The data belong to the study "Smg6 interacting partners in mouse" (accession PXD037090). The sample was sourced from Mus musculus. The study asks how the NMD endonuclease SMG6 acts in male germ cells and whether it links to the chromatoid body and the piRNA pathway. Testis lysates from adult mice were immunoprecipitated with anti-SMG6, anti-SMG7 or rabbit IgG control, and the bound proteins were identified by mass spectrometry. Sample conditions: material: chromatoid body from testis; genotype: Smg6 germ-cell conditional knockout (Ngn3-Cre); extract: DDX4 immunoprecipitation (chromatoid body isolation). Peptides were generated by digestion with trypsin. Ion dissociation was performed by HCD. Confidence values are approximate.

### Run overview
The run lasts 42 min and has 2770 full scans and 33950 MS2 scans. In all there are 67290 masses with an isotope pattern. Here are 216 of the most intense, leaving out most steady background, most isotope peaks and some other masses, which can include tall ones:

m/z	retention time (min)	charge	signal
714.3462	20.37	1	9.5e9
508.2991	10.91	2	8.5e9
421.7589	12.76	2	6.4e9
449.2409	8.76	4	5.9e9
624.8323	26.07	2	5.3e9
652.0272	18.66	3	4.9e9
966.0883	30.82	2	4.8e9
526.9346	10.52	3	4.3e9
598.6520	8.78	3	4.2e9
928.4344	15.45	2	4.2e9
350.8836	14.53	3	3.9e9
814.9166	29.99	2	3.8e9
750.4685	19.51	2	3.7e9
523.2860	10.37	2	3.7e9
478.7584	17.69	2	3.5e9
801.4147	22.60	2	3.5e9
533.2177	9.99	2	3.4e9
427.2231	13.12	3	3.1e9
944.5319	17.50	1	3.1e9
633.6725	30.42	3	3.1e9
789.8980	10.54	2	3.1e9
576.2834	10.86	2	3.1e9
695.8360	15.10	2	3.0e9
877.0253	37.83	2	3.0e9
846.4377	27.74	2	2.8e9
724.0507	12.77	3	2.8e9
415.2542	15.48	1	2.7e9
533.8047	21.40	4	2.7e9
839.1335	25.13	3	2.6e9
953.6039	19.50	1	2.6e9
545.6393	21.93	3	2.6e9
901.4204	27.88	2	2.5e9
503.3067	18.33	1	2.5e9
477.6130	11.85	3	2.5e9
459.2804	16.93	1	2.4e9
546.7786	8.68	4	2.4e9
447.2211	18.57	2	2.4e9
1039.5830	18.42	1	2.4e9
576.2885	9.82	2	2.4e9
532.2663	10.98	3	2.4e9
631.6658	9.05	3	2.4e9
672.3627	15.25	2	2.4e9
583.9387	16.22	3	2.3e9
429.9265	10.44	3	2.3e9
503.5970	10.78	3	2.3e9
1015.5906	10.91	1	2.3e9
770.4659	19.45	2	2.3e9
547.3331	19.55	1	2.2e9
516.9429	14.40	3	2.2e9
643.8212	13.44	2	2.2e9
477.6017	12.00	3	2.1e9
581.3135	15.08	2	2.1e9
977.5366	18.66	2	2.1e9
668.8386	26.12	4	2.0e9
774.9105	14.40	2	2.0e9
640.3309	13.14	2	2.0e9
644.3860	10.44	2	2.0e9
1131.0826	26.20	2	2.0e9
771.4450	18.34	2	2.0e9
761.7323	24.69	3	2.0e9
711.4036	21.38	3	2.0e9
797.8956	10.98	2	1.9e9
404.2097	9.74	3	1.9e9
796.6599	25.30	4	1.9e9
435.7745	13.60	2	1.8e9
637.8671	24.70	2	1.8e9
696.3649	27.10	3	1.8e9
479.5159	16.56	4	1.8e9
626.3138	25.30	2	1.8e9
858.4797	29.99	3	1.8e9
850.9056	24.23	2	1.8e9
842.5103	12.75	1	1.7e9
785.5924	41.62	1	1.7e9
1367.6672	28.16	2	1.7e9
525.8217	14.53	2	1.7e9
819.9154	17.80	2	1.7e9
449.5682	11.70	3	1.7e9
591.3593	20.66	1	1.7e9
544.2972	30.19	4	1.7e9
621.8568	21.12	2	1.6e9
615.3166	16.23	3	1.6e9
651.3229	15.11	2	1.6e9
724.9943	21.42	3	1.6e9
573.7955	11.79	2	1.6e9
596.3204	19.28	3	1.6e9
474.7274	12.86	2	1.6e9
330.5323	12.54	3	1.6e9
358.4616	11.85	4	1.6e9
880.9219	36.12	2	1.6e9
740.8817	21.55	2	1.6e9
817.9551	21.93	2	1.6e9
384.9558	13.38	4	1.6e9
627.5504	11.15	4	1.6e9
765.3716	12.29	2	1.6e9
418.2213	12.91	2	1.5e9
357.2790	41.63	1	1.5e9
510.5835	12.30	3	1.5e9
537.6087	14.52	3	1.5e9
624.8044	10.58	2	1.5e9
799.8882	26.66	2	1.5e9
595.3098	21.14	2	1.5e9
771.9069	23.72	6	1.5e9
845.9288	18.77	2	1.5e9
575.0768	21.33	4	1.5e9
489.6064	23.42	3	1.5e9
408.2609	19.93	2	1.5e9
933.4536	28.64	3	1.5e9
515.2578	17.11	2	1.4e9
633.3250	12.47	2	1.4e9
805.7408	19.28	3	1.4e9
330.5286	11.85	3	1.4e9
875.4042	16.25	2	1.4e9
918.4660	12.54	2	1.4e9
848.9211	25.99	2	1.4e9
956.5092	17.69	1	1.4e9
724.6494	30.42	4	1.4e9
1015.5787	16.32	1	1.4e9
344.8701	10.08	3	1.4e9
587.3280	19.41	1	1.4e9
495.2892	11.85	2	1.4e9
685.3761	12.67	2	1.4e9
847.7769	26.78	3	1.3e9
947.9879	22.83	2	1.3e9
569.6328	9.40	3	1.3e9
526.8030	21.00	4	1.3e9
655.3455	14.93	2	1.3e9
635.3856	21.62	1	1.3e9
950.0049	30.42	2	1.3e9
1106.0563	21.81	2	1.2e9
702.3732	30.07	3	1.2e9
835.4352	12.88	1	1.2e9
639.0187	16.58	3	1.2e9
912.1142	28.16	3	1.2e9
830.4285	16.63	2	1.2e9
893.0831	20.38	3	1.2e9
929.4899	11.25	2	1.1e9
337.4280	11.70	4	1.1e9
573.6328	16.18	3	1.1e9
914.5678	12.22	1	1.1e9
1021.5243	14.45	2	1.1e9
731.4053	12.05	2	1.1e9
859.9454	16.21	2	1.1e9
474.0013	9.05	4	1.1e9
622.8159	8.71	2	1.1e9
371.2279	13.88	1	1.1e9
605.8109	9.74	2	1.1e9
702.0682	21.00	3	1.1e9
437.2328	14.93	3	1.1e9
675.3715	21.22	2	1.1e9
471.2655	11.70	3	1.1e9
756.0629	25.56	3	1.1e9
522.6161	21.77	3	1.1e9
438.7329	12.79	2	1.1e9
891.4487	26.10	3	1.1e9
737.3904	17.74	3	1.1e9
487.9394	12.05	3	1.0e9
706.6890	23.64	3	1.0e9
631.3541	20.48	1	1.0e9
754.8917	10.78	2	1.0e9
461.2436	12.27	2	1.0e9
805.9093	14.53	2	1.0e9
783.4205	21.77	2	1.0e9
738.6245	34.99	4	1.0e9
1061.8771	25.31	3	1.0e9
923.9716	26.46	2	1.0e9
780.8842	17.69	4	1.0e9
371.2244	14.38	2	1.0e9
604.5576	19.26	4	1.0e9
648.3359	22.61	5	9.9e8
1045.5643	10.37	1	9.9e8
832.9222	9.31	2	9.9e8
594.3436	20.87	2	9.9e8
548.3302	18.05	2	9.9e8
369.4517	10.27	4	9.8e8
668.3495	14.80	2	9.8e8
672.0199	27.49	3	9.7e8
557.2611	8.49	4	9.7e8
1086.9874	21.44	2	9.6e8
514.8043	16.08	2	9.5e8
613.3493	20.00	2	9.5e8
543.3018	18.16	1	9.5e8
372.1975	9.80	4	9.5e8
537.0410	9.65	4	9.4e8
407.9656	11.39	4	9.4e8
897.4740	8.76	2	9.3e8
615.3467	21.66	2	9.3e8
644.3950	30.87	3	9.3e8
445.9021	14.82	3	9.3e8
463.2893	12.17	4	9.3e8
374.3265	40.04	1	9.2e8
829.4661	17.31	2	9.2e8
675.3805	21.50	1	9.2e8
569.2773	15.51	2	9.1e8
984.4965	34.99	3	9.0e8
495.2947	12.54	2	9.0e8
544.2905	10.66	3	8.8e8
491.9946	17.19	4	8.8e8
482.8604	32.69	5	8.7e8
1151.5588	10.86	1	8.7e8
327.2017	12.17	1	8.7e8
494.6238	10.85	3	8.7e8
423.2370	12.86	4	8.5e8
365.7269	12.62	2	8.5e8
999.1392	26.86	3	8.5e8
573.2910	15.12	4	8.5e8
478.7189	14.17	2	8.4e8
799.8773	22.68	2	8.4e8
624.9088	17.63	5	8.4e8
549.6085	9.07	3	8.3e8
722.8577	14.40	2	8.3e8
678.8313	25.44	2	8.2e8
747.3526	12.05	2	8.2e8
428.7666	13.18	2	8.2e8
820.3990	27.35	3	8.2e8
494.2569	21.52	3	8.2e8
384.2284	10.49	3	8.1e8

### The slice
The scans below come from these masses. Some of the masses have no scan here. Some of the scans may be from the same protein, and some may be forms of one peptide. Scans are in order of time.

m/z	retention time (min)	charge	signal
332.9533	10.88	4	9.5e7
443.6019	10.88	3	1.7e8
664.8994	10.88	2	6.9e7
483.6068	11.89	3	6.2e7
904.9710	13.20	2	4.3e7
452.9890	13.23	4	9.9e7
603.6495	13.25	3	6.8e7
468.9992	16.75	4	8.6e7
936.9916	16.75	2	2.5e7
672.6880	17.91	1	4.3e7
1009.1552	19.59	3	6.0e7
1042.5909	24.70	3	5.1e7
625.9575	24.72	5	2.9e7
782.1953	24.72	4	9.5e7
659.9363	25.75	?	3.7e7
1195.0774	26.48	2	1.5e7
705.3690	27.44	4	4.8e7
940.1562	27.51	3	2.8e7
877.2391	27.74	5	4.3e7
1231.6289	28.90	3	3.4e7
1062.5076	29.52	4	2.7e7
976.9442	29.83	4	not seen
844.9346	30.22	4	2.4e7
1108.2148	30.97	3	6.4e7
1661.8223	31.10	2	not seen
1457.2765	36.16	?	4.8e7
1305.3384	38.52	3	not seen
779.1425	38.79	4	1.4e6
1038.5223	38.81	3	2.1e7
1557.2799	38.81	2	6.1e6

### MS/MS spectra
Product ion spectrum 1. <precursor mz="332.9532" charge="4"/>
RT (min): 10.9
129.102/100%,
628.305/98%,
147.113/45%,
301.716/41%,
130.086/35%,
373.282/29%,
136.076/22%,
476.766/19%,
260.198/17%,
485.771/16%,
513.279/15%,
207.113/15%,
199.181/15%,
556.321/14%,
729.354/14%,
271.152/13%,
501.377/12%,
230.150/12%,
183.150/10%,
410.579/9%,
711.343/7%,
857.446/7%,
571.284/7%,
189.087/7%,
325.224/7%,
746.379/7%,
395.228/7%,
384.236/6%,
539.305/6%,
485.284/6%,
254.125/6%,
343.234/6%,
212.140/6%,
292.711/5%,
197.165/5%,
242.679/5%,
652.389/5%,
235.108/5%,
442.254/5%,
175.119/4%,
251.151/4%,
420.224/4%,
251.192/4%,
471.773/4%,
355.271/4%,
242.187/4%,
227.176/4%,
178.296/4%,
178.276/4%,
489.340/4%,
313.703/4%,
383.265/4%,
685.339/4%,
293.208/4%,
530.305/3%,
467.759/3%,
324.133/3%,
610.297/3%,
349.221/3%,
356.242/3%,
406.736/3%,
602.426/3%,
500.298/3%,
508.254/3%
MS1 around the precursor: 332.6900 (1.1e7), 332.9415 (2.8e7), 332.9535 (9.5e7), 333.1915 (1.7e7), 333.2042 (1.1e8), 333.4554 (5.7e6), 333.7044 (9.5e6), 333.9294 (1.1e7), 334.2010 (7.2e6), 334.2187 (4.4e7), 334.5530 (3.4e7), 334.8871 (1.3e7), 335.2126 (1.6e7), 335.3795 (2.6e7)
Leading candidate: VGGRLEDTKLIK
Match probability: 99%
Annotated peaks:
| m/z | ion |
|---|---|
| 129.10 | a2 |
| 130.09 | y1-NH3 |
| 147.11 | y1 |
| 199.18 | internal LI-CO |
| 212.14 | internal TK-H2O |
| 227.18 | internal LI |
| 230.15 | internal TK |
| 242.19 | y2-H2O |
| 242.68 | y4-NH3^2 |
| 251.19 | y4^2 |
| 260.20 | y2 |
| 271.15 | internal GGR |
| 292.71 | y5-H2O^2 |
| 301.72 | y5^2 |
| 325.22 | internal TKL-H2O |
| 343.23 | internal TKL |
| 355.27 | y3-H2O |
| 373.28 | y3 |
| 384.24 | internal GGRL |
| 410.58 | y11^3 |
| 501.38 | y4 |
| 602.43 | y5 |

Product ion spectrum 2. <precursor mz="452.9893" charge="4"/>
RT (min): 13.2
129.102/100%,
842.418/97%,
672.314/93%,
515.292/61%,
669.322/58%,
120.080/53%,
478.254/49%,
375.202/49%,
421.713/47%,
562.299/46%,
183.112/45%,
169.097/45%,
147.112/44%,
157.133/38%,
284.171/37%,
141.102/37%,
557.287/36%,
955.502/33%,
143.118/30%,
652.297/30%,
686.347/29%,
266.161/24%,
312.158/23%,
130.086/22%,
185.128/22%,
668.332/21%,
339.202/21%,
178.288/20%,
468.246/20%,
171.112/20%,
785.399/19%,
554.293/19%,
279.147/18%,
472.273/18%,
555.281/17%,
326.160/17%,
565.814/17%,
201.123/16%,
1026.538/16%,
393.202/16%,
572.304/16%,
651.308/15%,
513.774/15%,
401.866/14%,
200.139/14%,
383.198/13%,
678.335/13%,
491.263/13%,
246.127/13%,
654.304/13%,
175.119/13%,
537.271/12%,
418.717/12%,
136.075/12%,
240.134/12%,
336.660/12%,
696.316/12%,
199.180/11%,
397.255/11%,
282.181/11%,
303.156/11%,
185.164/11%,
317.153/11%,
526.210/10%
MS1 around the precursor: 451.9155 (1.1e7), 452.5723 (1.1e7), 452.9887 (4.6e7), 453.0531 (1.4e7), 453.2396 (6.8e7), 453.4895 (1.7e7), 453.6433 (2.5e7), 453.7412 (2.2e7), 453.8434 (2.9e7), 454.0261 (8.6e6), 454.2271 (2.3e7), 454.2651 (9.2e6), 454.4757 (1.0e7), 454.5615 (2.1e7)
Leading candidate: QVKESNPALGIDC[Carbamidomethyl]LHK
Match probability: 99%
Annotated peaks:
| m/z | ion |
|---|---|
| 129.10 | y1-H2O |
| 130.09 | y1-NH3 |
| 141.10 | internal PA-CO |
| 143.12 | internal LG-CO |
| 147.11 | y1 |
| 157.13 | internal AL-CO |
| 169.10 | internal PA |
| 171.11 | internal LG |
| 185.13 | internal AL |
| 200.14 | a2 |
| 266.16 | y2-H2O |
| 279.15 | y4^2 |
| 282.18 | internal PAL |
| 284.17 | y2 |
| 336.66 | y5^2 |
| 339.20 | b3-NH3 |
| 375.20 | y10^3 |
| 383.20 | b7-H2O^2 |
| 393.20 | y6^2 |
| 397.26 | y3 |
| 418.72 | b8-H2O^2 |
| 421.71 | y7^2 |
| 468.25 | b4-NH3 |
| 478.25 | y8^2 |
| 513.77 | y9^2 |
| 526.21 | internal DC[Carbamidomethyl]LH |
| 554.29 | b5-H2O |
| 555.28 | b5-NH3 |
| 557.29 | y4 |
| 562.30 | y10^2 |
| 572.30 | b5 |
| 654.30 | y5-H2O |
| 668.33 | b6-H2O |
| 669.32 | b6-NH3 |
| 672.31 | y5 |
| 686.35 | b6 |
| 785.40 | y6 |
| 842.42 | y7 |
| 955.50 | y8 |
| 1026.54 | y9 |

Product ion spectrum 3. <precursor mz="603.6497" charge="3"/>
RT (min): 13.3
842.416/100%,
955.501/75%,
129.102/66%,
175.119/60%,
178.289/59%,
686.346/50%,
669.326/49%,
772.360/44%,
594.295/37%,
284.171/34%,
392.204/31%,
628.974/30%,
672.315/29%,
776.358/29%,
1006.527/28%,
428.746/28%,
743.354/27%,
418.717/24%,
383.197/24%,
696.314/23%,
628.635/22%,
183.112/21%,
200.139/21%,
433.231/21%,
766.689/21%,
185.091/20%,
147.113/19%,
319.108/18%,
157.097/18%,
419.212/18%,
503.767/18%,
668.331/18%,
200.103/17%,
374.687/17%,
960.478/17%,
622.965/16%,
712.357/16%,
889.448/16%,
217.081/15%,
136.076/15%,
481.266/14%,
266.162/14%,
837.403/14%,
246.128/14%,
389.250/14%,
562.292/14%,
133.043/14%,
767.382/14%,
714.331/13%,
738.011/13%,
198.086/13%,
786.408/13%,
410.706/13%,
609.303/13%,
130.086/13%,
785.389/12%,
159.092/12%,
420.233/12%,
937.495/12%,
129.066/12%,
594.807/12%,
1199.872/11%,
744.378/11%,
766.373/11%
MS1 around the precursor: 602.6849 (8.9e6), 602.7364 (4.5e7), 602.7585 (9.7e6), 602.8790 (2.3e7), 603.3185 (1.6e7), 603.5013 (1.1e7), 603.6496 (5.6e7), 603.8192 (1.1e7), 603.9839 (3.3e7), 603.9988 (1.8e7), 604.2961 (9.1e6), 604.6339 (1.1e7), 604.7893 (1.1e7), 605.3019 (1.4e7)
Same neutral mass as scan 2, at another charge and at about the same time. Recurring here: that scan's b6, y1, y2, y5, y6, y7, y8 and y10^2.
Leading candidate: QVKESNPALGIDC[Carbamidomethyl]LHK
Match probability: 99%
Annotated peaks:
| m/z | ion |
|---|---|
| 129.10 | y1-H2O |
| 130.09 | y1-NH3 |
| 133.04 | immonium C(cam) |
| 147.11 | y1 |
| 200.14 | a2 |
| 217.08 | internal ES |
| 266.16 | y2-H2O |
| 284.17 | y2 |
| 383.20 | b7-H2O^2 |
| 392.20 | b7^2 |
| 418.72 | b8-H2O^2 |
| 419.21 | b8-NH3^2 |
| 503.77 | b10-H2O^2 |
| 562.29 | y10^2 |
| 668.33 | b6-H2O |
| 669.33 | b6-NH3 |
| 672.32 | y5 |
| 686.35 | b6 |
| 766.37 | b7-NH3 |
| 767.38 | y6-H2O |
| 785.39 | y6 |
| 837.40 | b8-NH3 |
| 842.42 | y7 |
| 937.50 | y8-H2O |
| 955.50 | y8 |
| 1006.53 | b10-H2O |

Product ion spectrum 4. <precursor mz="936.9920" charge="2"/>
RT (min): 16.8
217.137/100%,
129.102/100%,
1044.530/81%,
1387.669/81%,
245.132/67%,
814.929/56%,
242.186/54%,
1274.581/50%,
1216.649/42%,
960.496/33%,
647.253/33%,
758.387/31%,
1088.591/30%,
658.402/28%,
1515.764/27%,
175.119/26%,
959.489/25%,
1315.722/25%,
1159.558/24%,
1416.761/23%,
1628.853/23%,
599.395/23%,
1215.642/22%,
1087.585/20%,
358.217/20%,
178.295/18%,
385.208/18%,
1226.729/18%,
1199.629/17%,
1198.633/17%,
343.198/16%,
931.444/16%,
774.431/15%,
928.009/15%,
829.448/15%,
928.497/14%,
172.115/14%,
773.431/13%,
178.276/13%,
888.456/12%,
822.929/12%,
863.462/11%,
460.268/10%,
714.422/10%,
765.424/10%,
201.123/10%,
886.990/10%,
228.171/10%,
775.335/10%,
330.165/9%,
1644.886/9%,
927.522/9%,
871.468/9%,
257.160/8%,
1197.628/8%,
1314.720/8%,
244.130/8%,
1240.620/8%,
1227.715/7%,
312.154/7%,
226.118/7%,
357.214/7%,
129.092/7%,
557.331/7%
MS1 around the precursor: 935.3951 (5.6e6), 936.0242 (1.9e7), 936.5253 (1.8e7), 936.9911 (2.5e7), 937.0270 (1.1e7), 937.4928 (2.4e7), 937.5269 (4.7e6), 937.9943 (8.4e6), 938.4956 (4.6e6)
Leading candidate: MILKIDDIRKPGESEE
Match probability: 99%
Annotated peaks:
| m/z | ion |
|---|---|
| 217.14 | a2 |
| 242.19 | internal LK |
| 245.13 | b2 |
| 357.21 | internal KID |
| 358.22 | b3 |
| 599.40 | b5 |
| 647.25 | y6 |
| 714.42 | b6 |
| 758.39 | y13^2 |
| 814.93 | y14^2 |
| 829.45 | b7 |
| 863.46 | b15^2 |
| 871.47 | y15^2 |
| 931.44 | y8 |
| 1044.53 | y9 |
| 1159.56 | y10 |
| 1226.73 | b10 |
| 1274.58 | y11 |
| 1387.67 | y12 |
| 1515.76 | y13 |
| 1628.85 | y14 |
Likely co-fragmented peptide: VKDLTVQKADDVVWVR (2+, m/z 936.02): y1 175.12, b2 228.17, b3 343.20, y3 460.27, b5 557.33, y5 658.40, y6 773.43, y7 888.46, y8 959.49, y9 1087.59, y10 1215.64, y11 1314.72

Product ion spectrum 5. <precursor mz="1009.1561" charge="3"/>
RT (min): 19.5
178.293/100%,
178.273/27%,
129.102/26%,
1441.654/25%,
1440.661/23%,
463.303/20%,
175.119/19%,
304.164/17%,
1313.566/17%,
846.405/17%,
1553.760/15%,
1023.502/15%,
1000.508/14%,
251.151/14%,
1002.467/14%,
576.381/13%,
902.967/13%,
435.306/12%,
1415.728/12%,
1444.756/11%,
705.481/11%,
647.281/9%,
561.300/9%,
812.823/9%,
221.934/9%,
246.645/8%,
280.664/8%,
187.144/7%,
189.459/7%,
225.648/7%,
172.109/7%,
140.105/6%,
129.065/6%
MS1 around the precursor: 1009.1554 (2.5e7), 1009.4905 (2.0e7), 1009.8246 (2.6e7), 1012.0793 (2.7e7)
Leading candidate: no reliable match

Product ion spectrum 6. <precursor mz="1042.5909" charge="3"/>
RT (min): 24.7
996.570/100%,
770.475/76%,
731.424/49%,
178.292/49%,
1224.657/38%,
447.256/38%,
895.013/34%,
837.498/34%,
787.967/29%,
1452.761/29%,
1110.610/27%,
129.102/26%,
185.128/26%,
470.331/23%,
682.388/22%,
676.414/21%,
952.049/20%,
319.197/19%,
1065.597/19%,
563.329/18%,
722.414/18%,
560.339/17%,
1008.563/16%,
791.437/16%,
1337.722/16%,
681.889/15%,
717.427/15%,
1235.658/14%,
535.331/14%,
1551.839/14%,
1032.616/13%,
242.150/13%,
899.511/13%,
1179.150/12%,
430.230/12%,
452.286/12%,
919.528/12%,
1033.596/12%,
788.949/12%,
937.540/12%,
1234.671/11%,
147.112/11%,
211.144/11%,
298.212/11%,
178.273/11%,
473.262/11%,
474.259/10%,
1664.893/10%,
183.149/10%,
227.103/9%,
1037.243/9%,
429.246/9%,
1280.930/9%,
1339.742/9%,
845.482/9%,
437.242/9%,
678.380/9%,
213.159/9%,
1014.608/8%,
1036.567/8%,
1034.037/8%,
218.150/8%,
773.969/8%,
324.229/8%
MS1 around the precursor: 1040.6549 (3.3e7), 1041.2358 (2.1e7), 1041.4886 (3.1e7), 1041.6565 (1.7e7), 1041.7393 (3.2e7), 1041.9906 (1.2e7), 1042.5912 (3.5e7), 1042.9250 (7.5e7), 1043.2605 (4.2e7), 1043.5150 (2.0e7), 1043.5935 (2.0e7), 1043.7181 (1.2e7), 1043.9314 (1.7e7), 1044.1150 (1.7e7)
Leading candidate: IAIQHLDKISDKVLVDINNPEPLIQTAK
Match probability: 99%
Annotated peaks:
| m/z | ion |
|---|---|
| 129.10 | y1-H2O |
| 147.11 | y1 |
| 183.15 | internal PL-CO |
| 185.13 | b2 |
| 211.14 | internal PL |
| 213.16 | internal VL |
| 218.15 | y2 |
| 227.10 | internal PE |
| 242.15 | internal IQ |
| 298.21 | b3 |
| 319.20 | y3 |
| 324.23 | internal PLI |
| 429.25 | y4-H2O |
| 430.23 | y4-NH3 |
| 447.26 | y4 |
| 452.29 | internal PLIQ |
| 535.33 | a5 |
| 560.34 | y5 |
| 563.33 | b5 |
| 676.41 | b6 |
| 678.38 | internal PEPLIQ |
| 681.89 | b12^2 |
| 682.39 | b12^2 iso1 |
| 722.41 | b13-H2O^2 |
| 731.42 | b13^2 |
| 770.48 | y7 |
| 787.97 | b14^2 |
| 791.44 | b7 |
| 837.50 | b15^2 |
| 895.01 | b16^2 |
| 899.51 | y8 |
| 919.53 | b8 |
| 937.54 | y17-H2O^2 |
| 996.57 | y9 |
| 1014.61 | b9-H2O |
| 1032.62 | b9 |
| 1065.60 | b19^2 |
| 1110.61 | y10 |
| 1224.66 | y11 |
| 1234.67 | b11 |
| 1452.76 | y13 |
| 1551.84 | y14 |

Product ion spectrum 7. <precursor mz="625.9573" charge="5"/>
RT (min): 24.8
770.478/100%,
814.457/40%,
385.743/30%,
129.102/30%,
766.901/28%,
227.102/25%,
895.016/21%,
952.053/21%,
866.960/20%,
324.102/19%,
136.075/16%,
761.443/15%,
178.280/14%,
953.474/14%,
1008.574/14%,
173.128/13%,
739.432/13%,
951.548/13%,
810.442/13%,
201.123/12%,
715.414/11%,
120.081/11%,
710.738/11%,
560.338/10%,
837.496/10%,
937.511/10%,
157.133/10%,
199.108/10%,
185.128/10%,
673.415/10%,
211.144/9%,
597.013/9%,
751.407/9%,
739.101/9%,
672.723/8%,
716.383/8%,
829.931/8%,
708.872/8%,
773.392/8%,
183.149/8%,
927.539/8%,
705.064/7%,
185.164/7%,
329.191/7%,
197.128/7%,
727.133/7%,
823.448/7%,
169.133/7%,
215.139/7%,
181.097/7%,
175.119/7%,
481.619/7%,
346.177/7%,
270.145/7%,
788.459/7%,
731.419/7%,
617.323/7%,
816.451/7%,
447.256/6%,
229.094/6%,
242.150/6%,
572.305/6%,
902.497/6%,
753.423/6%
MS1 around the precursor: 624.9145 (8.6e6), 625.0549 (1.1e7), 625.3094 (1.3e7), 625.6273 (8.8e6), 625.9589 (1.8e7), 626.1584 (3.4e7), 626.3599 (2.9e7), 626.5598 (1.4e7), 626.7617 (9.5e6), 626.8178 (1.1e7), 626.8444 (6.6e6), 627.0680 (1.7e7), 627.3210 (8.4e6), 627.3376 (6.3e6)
Same neutral mass as scan 6, in a different charge state and at about the same time. The peaks in common include that scan's b2, b13^2, b15^2, b16^2, y4, y5 and y7.
Leading candidate: IAIQHLDKISDKVLVDINNPEPLIQTAK
Match probability: 90%
Annotated peaks:
| m/z | ion |
|---|---|
| 129.10 | y1-H2O |
| 157.13 | a2 |
| 185.13 | b2 |
| 201.12 | y2-NH3 |
| 385.74 | y7^2 |
| 447.26 | y4 |
| 560.34 | y5 |
| 597.01 | b16^3 |
| 672.72 | b18^3 |
| 673.42 | y6 |
| 710.74 | b19^3 |
| 731.42 | b13^2 |
| 770.48 | y7 |
| 837.50 | b15^2 |
| 895.02 | b16^2 |
| 902.50 | b8-NH3 |
| 951.55 | b17^2 |
| 952.05 | b17^2 iso1 |
| 1008.57 | b18^2 |

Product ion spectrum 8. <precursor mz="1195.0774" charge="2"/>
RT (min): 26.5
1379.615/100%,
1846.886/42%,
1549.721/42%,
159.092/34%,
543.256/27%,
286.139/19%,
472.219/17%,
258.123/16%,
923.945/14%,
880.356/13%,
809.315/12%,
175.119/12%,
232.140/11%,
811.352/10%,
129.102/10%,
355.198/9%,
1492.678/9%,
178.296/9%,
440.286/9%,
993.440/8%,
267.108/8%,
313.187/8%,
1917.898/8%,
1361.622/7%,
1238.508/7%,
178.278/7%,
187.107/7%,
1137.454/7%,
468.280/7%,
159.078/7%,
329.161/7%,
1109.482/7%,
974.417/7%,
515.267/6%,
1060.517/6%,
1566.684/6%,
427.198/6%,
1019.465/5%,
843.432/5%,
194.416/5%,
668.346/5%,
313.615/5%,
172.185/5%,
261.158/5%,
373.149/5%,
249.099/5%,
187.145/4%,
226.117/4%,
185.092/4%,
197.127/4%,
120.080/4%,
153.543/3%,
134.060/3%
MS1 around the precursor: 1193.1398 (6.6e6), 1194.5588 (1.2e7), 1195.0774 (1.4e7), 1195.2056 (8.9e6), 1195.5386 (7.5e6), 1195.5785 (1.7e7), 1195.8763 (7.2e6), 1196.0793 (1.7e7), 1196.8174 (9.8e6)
Leading candidate: DVAWAPSIGLPTSTIASC[Carbamidomethyl]SQDGR
Match probability: 99%
Annotated peaks:
| m/z | ion |
|---|---|
| 159.09 | immonium W |
| 175.12 | y1 |
| 185.09 | internal PS |
| 187.11 | a2 |
| 232.14 | y2 |
| 258.12 | internal AW |
| 286.14 | b3 |
| 329.16 | y3-H2O |
| 355.20 | internal PSIG |
| 468.28 | internal PSIGL |
| 472.22 | b4 |
| 543.26 | b5 |
| 809.32 | y7 |
| 880.36 | y8 |
| 923.95 | y18^2 |
| 993.44 | y9 |
| 1361.62 | y13-H2O |
| 1379.62 | y13 |
| 1492.68 | y14 |
| 1549.72 | y15 |
| 1846.89 | y18 |
| 1917.90 | y19 |

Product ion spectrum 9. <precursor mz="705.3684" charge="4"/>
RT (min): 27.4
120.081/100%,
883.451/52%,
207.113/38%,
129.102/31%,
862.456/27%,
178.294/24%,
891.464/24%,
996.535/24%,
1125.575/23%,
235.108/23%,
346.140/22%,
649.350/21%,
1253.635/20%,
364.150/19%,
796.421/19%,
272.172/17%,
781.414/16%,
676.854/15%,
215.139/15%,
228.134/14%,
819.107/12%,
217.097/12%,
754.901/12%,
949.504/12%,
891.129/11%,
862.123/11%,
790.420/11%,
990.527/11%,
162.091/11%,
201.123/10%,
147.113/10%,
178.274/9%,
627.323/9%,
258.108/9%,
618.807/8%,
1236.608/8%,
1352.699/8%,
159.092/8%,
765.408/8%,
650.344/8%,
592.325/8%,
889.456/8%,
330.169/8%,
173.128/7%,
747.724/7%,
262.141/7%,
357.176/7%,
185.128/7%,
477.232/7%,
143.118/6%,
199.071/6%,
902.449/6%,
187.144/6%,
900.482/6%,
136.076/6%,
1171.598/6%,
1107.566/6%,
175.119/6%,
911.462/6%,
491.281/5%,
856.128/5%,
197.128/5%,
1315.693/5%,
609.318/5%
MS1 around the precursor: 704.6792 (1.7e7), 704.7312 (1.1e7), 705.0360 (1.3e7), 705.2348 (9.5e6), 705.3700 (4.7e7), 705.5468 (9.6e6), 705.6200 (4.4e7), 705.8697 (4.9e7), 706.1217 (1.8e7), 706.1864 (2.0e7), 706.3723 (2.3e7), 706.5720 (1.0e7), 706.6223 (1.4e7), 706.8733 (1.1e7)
Leading candidate: FSELTSEKLGFAGVVQEISFGTTKDK
Match probability: 99%
Annotated peaks:
| m/z | ion |
|---|---|
| 120.08 | immonium F |
| 129.10 | y1-H2O |
| 147.11 | y1 |
| 173.13 | internal IS-CO |
| 187.14 | internal LT-CO |
| 197.13 | internal LT-H2O |
| 201.12 | internal IS |
| 207.11 | a2 |
| 215.14 | internal LT |
| 217.10 | b2-H2O |
| 228.13 | internal VQ |
| 235.11 | b2 |
| 258.11 | internal QE |
| 262.14 | y2 |
| 330.17 | internal SEL |
| 346.14 | b3-H2O |
| 357.18 | internal VQE |
| 364.15 | b3 |
| 477.23 | b4 |
| 491.28 | y4 |
| 592.33 | y5 |
| 618.81 | y11-NH3^2 |
| 627.32 | y11^2 |
| 649.35 | y6 |
| 676.85 | y12^2 |
| 747.72 | y21^3 |
| 754.90 | y14^2 |
| 781.41 | y22^3 |
| 790.42 | y15^2 |
| 796.42 | y7 |
| 819.11 | y23^3 |
| 862.12 | y24^3 |
| 862.46 | y24^3 iso1 |
| 883.45 | y8 |
| 891.13 | y25^3 |
| 891.46 | y25^3 iso1 |
| 996.54 | y9 |
| 1107.57 | y10-H2O |
| 1125.58 | y10 |
| 1236.61 | y11-NH3 |
| 1253.64 | y11 |
| 1352.70 | y12 |

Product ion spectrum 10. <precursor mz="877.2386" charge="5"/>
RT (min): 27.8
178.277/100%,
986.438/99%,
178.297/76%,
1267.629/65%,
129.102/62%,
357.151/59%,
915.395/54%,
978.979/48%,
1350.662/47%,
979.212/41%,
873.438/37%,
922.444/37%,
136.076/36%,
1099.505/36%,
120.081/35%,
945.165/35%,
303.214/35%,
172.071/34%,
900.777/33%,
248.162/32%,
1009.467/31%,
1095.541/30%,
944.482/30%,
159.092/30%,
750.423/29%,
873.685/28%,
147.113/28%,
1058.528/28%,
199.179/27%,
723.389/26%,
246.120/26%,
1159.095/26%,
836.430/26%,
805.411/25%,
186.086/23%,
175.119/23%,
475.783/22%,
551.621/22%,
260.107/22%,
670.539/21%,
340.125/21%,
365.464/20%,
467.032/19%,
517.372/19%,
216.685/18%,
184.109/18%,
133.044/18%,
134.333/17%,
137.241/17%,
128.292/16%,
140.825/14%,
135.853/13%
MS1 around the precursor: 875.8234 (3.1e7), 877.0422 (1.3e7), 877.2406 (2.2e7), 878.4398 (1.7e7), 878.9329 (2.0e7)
Leading candidate: NGGQILIADLRGHEGPVWQVAWAHPMYGNILASC[Carbamidomethyl]SYDRK at M+2
Match probability: 60%
Annotated peaks:
| m/z | ion |
|---|---|
| 129.10 | y1-H2O |
| 133.04 | immonium C(cam) |
| 136.08 | immonium Y |
| 147.11 | y1 |
| 159.09 | immonium W |
| 172.07 | b2 |
| 303.21 | y2 |
| 340.13 | b4-NH3 |
| 357.15 | b4 |
| 750.42 | b8-NH3 |
| 873.44 | precursor-NH3^5 |
| 915.40 | y7 |
| 986.44 | y8 |
| 1099.51 | y9 |

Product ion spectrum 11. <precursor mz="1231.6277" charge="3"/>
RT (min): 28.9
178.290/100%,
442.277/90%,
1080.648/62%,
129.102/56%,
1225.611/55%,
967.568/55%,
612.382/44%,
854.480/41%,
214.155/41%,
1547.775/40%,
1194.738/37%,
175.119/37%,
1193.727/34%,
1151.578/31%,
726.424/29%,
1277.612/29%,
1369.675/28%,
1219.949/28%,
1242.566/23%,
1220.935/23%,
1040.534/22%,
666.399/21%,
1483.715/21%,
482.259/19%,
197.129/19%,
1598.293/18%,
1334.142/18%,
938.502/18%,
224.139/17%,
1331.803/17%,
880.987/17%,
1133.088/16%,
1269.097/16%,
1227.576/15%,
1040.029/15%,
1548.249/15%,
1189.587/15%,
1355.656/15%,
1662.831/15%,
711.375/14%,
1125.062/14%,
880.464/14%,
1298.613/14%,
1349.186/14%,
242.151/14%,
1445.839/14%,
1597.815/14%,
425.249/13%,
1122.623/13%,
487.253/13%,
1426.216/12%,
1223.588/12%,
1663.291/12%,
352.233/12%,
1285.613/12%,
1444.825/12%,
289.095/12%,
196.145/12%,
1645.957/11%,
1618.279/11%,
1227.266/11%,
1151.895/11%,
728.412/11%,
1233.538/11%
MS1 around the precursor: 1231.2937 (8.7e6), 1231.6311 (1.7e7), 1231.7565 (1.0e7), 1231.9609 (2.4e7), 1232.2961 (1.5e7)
Leading candidate: QIKETGANLAIC[Carbamidomethyl]Q[Deamidated]WGFDDEANHLLLQNGLPAVR
Match probability: 70%
Alternatives: QIKETGANLAIC[Carbamidomethyl]QWGFDDEANHLLLQNGLPAVR at M+1 (confidence 20%); QIKETGANLAIC[Carbamidomethyl]QWGFDDEAN[Deamidated]HLLLQNGLPAVR (confidence 5%)
Annotated peaks for the leading candidate:
| m/z | ion |
|---|---|
| 175.12 | y1 |
| 214.16 | a2 |
| 224.14 | b2-H2O |
| 242.15 | b2 |
| 352.23 | b3-H2O |
| 425.25 | y4-NH3 |
| 442.28 | y4 |
| 482.26 | b4-NH3 |
| 612.38 | y6 |
| 711.38 | b7-NH3 |
| 726.42 | y7 |
| 854.48 | y8 |
| 880.46 | y16^2 |
| 938.50 | b9-NH3 |
| 967.57 | y9 |
| 1040.03 | y19^2 |
| 1040.53 | y19^2 iso1 |
| 1080.65 | y10 |
| 1122.62 | b11-NH3 |
| 1133.09 | y20^2 |
| 1193.73 | y11 |
| 1194.74 | y11 iso1 |
| 1225.61 | precursor-H2O^3 |
| 1269.10 | y22-NH3^2 |
| 1277.61 | y22^2 |
| 1298.61 | b23-NH3^2 |
| 1334.14 | y23^2 |
| 1369.68 | y24^2 |
| 1426.22 | y25^2 |
| 1444.83 | y13 |
| 1445.84 | y13 iso1 |
| 1597.82 | y29^2 |

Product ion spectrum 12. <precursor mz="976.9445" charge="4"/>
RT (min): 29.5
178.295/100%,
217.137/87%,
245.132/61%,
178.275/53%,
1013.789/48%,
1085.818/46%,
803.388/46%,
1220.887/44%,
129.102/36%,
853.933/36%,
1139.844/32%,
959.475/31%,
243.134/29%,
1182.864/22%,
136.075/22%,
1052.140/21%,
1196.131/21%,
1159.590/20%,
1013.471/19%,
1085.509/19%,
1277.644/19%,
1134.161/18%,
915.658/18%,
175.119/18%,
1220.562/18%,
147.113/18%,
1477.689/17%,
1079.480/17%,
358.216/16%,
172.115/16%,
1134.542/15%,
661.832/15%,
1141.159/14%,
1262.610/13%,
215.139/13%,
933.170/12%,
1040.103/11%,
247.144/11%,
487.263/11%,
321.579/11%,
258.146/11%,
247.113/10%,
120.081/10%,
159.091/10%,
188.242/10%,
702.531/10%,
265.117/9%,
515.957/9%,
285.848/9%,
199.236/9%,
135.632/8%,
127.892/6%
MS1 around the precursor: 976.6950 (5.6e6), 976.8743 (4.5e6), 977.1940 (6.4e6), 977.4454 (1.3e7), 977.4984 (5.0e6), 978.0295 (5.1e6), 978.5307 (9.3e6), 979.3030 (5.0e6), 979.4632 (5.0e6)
Leading candidate: unassigned

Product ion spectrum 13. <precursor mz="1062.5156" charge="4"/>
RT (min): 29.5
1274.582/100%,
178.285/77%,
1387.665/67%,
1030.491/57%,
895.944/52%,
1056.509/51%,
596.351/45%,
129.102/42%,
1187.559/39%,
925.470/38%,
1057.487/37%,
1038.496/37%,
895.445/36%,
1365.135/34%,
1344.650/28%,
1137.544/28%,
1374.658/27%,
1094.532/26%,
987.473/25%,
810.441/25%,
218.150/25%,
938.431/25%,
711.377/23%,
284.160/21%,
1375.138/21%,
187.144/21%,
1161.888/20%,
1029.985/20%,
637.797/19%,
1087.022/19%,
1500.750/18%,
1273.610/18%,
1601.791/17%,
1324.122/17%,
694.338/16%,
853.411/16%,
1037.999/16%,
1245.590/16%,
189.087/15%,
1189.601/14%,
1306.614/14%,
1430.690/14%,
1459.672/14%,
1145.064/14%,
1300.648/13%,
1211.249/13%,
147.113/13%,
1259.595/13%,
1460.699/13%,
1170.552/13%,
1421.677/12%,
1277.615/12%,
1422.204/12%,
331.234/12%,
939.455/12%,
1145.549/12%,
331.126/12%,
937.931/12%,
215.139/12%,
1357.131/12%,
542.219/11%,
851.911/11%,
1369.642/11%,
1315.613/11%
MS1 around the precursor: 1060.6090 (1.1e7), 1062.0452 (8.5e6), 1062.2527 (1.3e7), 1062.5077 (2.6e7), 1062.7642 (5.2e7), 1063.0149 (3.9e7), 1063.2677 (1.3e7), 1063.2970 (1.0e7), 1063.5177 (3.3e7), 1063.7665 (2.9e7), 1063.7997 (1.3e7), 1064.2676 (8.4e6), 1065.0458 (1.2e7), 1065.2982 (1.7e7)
Leading candidate: TSLGPNGLDKMMVDKDGDVTITNDGATILSMMDVDHQIAK
Match probability: 99%
Annotated peaks:
| m/z | ion |
|---|---|
| 129.10 | y1-H2O |
| 147.11 | y1 |
| 187.14 | internal TI-CO |
| 189.09 | b2 |
| 215.14 | internal TI |
| 218.15 | y2 |
| 284.16 | b3-H2O |
| 331.13 | internal TND |
| 331.23 | y3 |
| 596.35 | y5 |
| 637.80 | y11^2 |
| 694.34 | y12^2 |
| 711.38 | y6 |
| 810.44 | y7 |
| 851.91 | b16^2 |
| 925.47 | y8 |
| 937.93 | b18^2 |
| 938.43 | b18^2 iso1 |
| 987.47 | b19^2 |
| 1030.49 | y19^2 |
| 1038.00 | b20^2 |
| 1038.50 | y9-H2O |
| 1056.51 | y9 |
| 1087.02 | y20^2 |
| 1094.53 | b21^2 |
| 1137.54 | y21^2 |
| 1145.06 | b22^2 |
| 1187.56 | y10 |
| 1245.59 | b12 |
| 1259.60 | b24^2 |
| 1274.58 | y11 |
| 1344.65 | b13 |
| 1365.14 | b27-H2O^2 |
| 1369.64 | y12-H2O |
| 1387.67 | y12 |
| 1421.68 | b28-H2O^2 |
| 1430.69 | b28^2 |
| 1459.67 | b14 |
| 1500.75 | y13 |
| 1601.79 | y14 |

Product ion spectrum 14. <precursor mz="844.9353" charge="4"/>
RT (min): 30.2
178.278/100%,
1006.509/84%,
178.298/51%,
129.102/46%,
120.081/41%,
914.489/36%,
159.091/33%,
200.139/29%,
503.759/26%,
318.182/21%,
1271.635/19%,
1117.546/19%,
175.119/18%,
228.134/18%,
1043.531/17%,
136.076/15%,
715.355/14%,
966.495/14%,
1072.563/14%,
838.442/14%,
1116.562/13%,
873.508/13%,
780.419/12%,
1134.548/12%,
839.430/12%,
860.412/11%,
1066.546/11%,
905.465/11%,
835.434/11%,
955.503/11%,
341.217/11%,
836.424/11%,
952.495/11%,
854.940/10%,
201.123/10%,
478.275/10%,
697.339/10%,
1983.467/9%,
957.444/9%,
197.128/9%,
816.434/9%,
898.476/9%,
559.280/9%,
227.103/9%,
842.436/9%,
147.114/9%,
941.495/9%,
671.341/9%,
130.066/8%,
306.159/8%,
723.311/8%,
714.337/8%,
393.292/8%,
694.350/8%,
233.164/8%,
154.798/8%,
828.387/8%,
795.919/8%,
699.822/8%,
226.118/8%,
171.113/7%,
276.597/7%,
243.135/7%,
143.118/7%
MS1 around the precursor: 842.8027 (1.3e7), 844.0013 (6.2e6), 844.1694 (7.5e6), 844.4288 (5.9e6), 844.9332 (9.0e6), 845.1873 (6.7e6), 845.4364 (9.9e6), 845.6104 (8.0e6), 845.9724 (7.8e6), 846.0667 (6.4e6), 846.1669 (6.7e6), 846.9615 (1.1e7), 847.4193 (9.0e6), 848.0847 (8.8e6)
Leading candidate: NIIHGSDSVKSAEKEISLWFQPEELVEYK at M+1
Match probability: 90%
Annotated peaks:
| m/z | ion |
|---|---|
| 120.08 | immonium F |
| 129.10 | y1-H2O |
| 136.08 | immonium Y |
| 147.11 | y1 |
| 159.09 | immonium W |
| 200.14 | a2 |
| 228.13 | b2 |
| 341.22 | b3 |
| 478.28 | b4 |
| 503.76 | y8^2 |
| 559.28 | y9-NH3^2 |
| 697.34 | internal PEELVE |
| 780.42 | y6 |
| 854.94 | b16^2 |
| 898.48 | b17^2 |
| 905.47 | b9-H2O |
| 1006.51 | y8 |
| 1116.56 | y9-H2O |
| 1117.55 | y9-NH3 |
| 1134.55 | y9 |

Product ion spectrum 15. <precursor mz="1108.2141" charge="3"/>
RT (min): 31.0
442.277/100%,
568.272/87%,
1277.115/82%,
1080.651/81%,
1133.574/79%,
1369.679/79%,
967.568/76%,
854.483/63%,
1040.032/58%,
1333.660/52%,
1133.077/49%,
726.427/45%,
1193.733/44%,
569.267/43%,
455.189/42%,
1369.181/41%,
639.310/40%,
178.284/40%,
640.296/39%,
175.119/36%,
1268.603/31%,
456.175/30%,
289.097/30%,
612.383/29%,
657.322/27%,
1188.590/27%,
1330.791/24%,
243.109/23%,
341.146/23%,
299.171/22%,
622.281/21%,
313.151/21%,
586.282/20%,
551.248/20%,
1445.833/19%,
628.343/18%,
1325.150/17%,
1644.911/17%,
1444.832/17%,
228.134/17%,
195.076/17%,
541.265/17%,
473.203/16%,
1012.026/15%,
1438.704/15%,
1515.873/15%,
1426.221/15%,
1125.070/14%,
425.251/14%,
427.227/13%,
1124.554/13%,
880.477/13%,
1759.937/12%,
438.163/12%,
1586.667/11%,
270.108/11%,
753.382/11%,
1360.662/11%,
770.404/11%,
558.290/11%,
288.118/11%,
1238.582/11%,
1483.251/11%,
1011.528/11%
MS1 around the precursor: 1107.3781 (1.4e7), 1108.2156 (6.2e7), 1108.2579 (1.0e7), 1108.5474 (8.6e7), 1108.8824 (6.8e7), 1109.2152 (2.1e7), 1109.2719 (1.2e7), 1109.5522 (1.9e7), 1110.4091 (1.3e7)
Leading candidate: ETGANLAIC[Carbamidomethyl]QWGFDDEANHLLLQNGLPAVR
Match probability: 99%
Annotated peaks:
| m/z | ion |
|---|---|
| 175.12 | y1 |
| 228.13 | internal NL |
| 243.11 | internal QN |
| 270.11 | b3-H2O |
| 288.12 | b3 |
| 289.10 | internal C[Carbamidomethyl]Q |
| 299.17 | internal ANL |
| 341.15 | b4-H2O |
| 425.25 | y4-NH3 |
| 442.28 | y4 |
| 455.19 | b5-H2O |
| 456.18 | b5-NH3 |
| 473.20 | b5 |
| 558.29 | a6 |
| 568.27 | b6-H2O |
| 586.28 | b6 |
| 612.38 | y6 |
| 639.31 | b7-H2O |
| 640.30 | b7-NH3 |
| 657.32 | b7 |
| 726.43 | y7 |
| 753.38 | b8-NH3 |
| 770.40 | b8 |
| 854.48 | y8 |
| 880.48 | y16^2 |
| 967.57 | y9 |
| 1011.53 | y18^2 |
| 1012.03 | y18^2 iso1 |
| 1040.03 | y19^2 |
| 1080.65 | y10 |
| 1124.55 | y20-NH3^2 |
| 1133.08 | y20^2 |
| 1133.57 | y20^2 iso1 |
| 1188.59 | y21-NH3^2 |
| 1193.73 | y11 |
| 1268.60 | y22-NH3^2 |
| 1277.12 | y22^2 |
| 1325.15 | y23-NH3^2 |
| 1330.79 | y12 |
| 1333.66 | y23^2 |
| 1360.66 | y24-NH3^2 |
| 1369.18 | y24^2 |
| 1369.68 | y24^2 iso1 |
| 1444.83 | y13 |
| 1445.83 | y13 iso1 |
| 1515.87 | y14 |
| 1644.91 | y15 |
| 1759.94 | y16 |

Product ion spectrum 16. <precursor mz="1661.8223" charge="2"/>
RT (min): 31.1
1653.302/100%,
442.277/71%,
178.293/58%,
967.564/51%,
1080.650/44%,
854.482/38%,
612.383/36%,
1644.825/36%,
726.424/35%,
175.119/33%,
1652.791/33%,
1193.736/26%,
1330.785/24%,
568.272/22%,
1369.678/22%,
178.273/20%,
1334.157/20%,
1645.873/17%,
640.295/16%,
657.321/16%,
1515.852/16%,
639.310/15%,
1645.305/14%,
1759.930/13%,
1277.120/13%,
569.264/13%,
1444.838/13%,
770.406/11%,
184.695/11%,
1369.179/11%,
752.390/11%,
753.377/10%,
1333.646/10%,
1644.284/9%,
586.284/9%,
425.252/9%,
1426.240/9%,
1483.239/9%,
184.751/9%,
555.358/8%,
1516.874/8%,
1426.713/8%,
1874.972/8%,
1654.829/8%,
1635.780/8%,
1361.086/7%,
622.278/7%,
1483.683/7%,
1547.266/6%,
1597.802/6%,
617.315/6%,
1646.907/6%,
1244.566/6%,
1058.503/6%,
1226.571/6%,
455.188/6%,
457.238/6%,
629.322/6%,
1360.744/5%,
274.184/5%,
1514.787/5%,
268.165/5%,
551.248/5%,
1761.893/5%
Same neutral mass as scan 15, at another charge and at about the same time. Shared peaks include that scan's y11, y12, y13, y14, y16, y22^2, y23^2 and y24^2.
Leading candidate: ETGANLAIC[Carbamidomethyl]QWGFDDEANHLLLQNGLPAVR
Match probability: 99%
Annotated peaks:
| m/z | ion |
|---|---|
| 175.12 | y1 |
| 268.17 | internal GLP |
| 274.18 | y2 |
| 425.25 | y4-NH3 |
| 442.28 | y4 |
| 455.19 | b5-H2O |
| 555.36 | y5 |
| 568.27 | b6-H2O |
| 569.26 | b6-NH3 |
| 586.28 | b6 |
| 612.38 | y6 |
| 629.32 | a7 |
| 639.31 | b7-H2O |
| 640.30 | b7-NH3 |
| 657.32 | b7 |
| 726.42 | y7 |
| 752.39 | b8-H2O |
| 753.38 | b8-NH3 |
| 770.41 | b8 |
| 854.48 | y8 |
| 967.56 | y9 |
| 1058.50 | b10 |
| 1080.65 | y10 |
| 1193.74 | y11 |
| 1226.57 | b11-H2O |
| 1244.57 | b11 |
| 1277.12 | y22^2 |
| 1330.79 | y12 |
| 1333.65 | y23^2 |
| 1334.16 | y23^2 iso1 |
| 1369.18 | y24^2 |
| 1369.68 | y24^2 iso1 |
| 1444.84 | y13 |
| 1515.85 | y14 |
| 1652.79 | precursor-H2O^2 |
| 1653.30 | precursor-NH3^2 |
| 1759.93 | y16 |
| 1874.97 | y17 |

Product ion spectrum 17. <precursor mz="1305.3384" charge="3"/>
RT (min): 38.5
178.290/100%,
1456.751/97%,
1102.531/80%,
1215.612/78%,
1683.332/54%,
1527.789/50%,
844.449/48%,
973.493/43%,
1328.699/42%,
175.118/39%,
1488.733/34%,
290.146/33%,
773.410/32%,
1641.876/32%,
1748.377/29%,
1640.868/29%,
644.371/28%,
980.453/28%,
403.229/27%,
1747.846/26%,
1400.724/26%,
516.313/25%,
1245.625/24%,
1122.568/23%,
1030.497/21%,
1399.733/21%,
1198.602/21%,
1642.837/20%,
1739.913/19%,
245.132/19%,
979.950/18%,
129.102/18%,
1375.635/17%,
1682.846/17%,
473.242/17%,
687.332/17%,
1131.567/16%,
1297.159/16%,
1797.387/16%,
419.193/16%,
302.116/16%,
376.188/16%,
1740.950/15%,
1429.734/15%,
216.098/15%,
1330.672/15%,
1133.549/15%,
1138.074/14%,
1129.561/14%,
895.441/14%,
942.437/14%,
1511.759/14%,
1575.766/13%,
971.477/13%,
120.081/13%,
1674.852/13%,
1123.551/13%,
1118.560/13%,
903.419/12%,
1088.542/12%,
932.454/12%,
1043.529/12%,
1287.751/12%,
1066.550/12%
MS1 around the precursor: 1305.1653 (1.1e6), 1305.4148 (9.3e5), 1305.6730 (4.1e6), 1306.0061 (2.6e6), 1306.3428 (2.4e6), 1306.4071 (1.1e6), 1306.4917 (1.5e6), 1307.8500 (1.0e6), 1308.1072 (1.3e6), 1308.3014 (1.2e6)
Leading candidate: LMVELSKSQDDEIGDGTTGVVVLAGALLEEAEQLLDR
Match probability: 99%
Annotated peaks:
| m/z | ion |
|---|---|
| 175.12 | y1 |
| 216.10 | internal SQ |
| 245.13 | b2 |
| 290.15 | y2 |
| 403.23 | y3 |
| 473.24 | b4 |
| 516.31 | y4 |
| 644.37 | y5 |
| 773.41 | y6 |
| 844.45 | y7 |
| 973.49 | y8 |
| 979.95 | b19-H2O^2 |
| 980.45 | b19-NH3^2 |
| 1102.53 | y9 |
| 1131.57 | b10 |
| 1198.60 | y10-NH3 |
| 1215.61 | y10 |
| 1328.70 | y11 |
| 1375.64 | b12 |
| 1399.73 | y12 |
| 1400.72 | y12 iso1 |
| 1456.75 | y13 |
| 1488.73 | b13 |
| 1527.79 | y14 |
| 1640.87 | y15 |
| 1641.88 | y15 iso1 |

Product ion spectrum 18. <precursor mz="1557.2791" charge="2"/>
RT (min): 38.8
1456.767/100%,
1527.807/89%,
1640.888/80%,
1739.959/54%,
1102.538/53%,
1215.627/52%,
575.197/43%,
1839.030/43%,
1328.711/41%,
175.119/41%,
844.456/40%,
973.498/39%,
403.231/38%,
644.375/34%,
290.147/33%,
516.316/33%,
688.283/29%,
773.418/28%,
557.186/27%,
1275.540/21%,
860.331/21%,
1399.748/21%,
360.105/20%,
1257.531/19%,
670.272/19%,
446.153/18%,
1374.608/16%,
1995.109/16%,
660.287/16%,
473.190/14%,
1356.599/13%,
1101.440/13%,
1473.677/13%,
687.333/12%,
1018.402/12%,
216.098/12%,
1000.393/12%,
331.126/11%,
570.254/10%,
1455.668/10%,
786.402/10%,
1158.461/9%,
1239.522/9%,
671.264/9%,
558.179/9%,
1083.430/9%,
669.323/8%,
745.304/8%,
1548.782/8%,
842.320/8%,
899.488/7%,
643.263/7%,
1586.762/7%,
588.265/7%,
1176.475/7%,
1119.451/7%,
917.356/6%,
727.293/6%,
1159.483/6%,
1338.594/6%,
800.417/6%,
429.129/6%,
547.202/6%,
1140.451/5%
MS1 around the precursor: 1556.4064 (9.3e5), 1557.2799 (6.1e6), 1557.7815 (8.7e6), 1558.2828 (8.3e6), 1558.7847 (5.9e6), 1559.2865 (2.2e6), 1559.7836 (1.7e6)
Compared with scan 17, this peptide measures about 800.45 Da lighter. Shared peaks include scan 17's y8, y9, y10, y11, y12, y13, y14 and y15. Shifted by that mass: scan 17's b10 to 331.13 (b3 here), b12 to 575.20 (b5 here), b13 to 688.28 (b6 here).
Leading candidate: SQDDEIGDGTTGVVVLAGALLEEAEQLLDR
Match probability: 99%
Annotated peaks:
| m/z | ion |
|---|---|
| 175.12 | y1 |
| 216.10 | b2 |
| 290.15 | y2 |
| 331.13 | b3 |
| 360.11 | internal DDE |
| 403.23 | y3 |
| 429.13 | b4-NH3 |
| 446.15 | b4 |
| 473.19 | internal DDEI |
| 516.32 | y4 |
| 547.20 | a5 |
| 557.19 | b5-H2O |
| 575.20 | b5 |
| 644.38 | y5 |
| 660.29 | a6 |
| 670.27 | b6-H2O |
| 688.28 | b6 |
| 727.29 | b7-H2O |
| 745.30 | b7 |
| 773.42 | y6 |
| 842.32 | b8-H2O |
| 844.46 | y7 |
| 860.33 | b8 |
| 917.36 | b9 |
| 973.50 | y8 |
| 1000.39 | b10-H2O |
| 1018.40 | b10 |
| 1101.44 | b11-H2O |
| 1102.54 | y9 |
| 1119.45 | b11 |
| 1158.46 | b12-H2O |
| 1176.48 | b12 |
| 1215.63 | y10 |
| 1257.53 | b13-H2O |
| 1275.54 | b13 |
| 1328.71 | y11 |
| 1356.60 | b14-H2O |
| 1374.61 | b14 |
| 1399.75 | y12 |
| 1455.67 | b15-H2O |
| 1456.77 | y13 |
| 1473.68 | b15 |
| 1527.81 | y14 |
| 1548.78 | precursor-NH3^2 |
| 1586.76 | b16 |
| 1640.89 | y15 |
| 1739.96 | y16 |
| 1839.03 | y17 |
| 1995.11 | y19 |

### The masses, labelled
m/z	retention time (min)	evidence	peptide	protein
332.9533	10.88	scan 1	VGGRLEDTKLIK	Cct5
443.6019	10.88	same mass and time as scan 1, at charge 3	VGGRLEDTKLIK	Cct5
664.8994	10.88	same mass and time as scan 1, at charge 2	VGGRLEDTKLIK	Cct5
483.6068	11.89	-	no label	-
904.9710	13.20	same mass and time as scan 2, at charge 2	QVKESNPALGIDC[Carbamidomethyl]LHK	Cct5
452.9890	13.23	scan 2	QVKESNPALGIDC[Carbamidomethyl]LHK	Cct5
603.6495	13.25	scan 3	QVKESNPALGIDC[Carbamidomethyl]LHK	Cct5
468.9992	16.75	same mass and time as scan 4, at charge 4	MILKIDDIRKPGESEE	Cct5
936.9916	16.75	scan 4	MILKIDDIRKPGESEE	Cct5
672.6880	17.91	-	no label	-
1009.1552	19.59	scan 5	no label	-
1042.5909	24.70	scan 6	IAIQHLDKISDKVLVDINNPEPLIQTAK	Cct5
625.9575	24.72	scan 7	IAIQHLDKISDKVLVDINNPEPLIQTAK	Cct5
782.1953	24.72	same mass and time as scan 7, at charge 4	IAIQHLDKISDKVLVDINNPEPLIQTAK	Cct5
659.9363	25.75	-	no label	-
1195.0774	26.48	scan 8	DVAWAPSIGLPTSTIASC[Carbamidomethyl]SQDGR	Sec13
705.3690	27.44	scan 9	FSELTSEKLGFAGVVQEISFGTTKDK	Cct5
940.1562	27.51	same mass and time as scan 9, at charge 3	FSELTSEKLGFAGVVQEISFGTTKDK	Cct5
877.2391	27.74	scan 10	NGGQILIADLRGHEGPVWQVAWAHPMYGNILASC[Carbamidomethyl]SYDRK at M+2 (uncertain)	Sec13, if the peptide is right
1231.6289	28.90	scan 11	QIKETGANLAIC[Carbamidomethyl]Q[Deamidated]WGFDDEANHLLLQNGLPAVR (modification uncertain)	Cct5
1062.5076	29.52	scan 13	TSLGPNGLDKMMVDKDGDVTITNDGATILSMMDVDHQIAK	Cct5
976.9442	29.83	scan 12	no label	-
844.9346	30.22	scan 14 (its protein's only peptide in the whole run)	NIIHGSDSVKSAEKEISLWFQPEELVEYK at M+1	Nme1 (rests on one peptide)
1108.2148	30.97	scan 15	ETGANLAIC[Carbamidomethyl]QWGFDDEANHLLLQNGLPAVR	Cct5
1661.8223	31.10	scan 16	ETGANLAIC[Carbamidomethyl]QWGFDDEANHLLLQNGLPAVR	Cct5
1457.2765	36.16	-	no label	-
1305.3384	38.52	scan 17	LMVELSKSQDDEIGDGTTGVVVLAGALLEEAEQLLDR	Cct5
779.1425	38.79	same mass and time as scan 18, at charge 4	SQDDEIGDGTTGVVVLAGALLEEAEQLLDR	Cct5
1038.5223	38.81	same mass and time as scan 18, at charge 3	SQDDEIGDGTTGVVVLAGALLEEAEQLLDR	Cct5
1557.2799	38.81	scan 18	SQDDEIGDGTTGVVVLAGALLEEAEQLLDR	Cct5

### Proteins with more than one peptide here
- Scans 1, 2, 3, 4, 6, 7, 9, 11, 13, 15, 16, 17 and 18: 10 peptides of T-complex protein 1 subunit epsilon (Cct5, P80316). These scans cover residues 50-126, 143-170, 215-226, 291-323, 345-370, 481-496 and 526-541 of its 541 residues.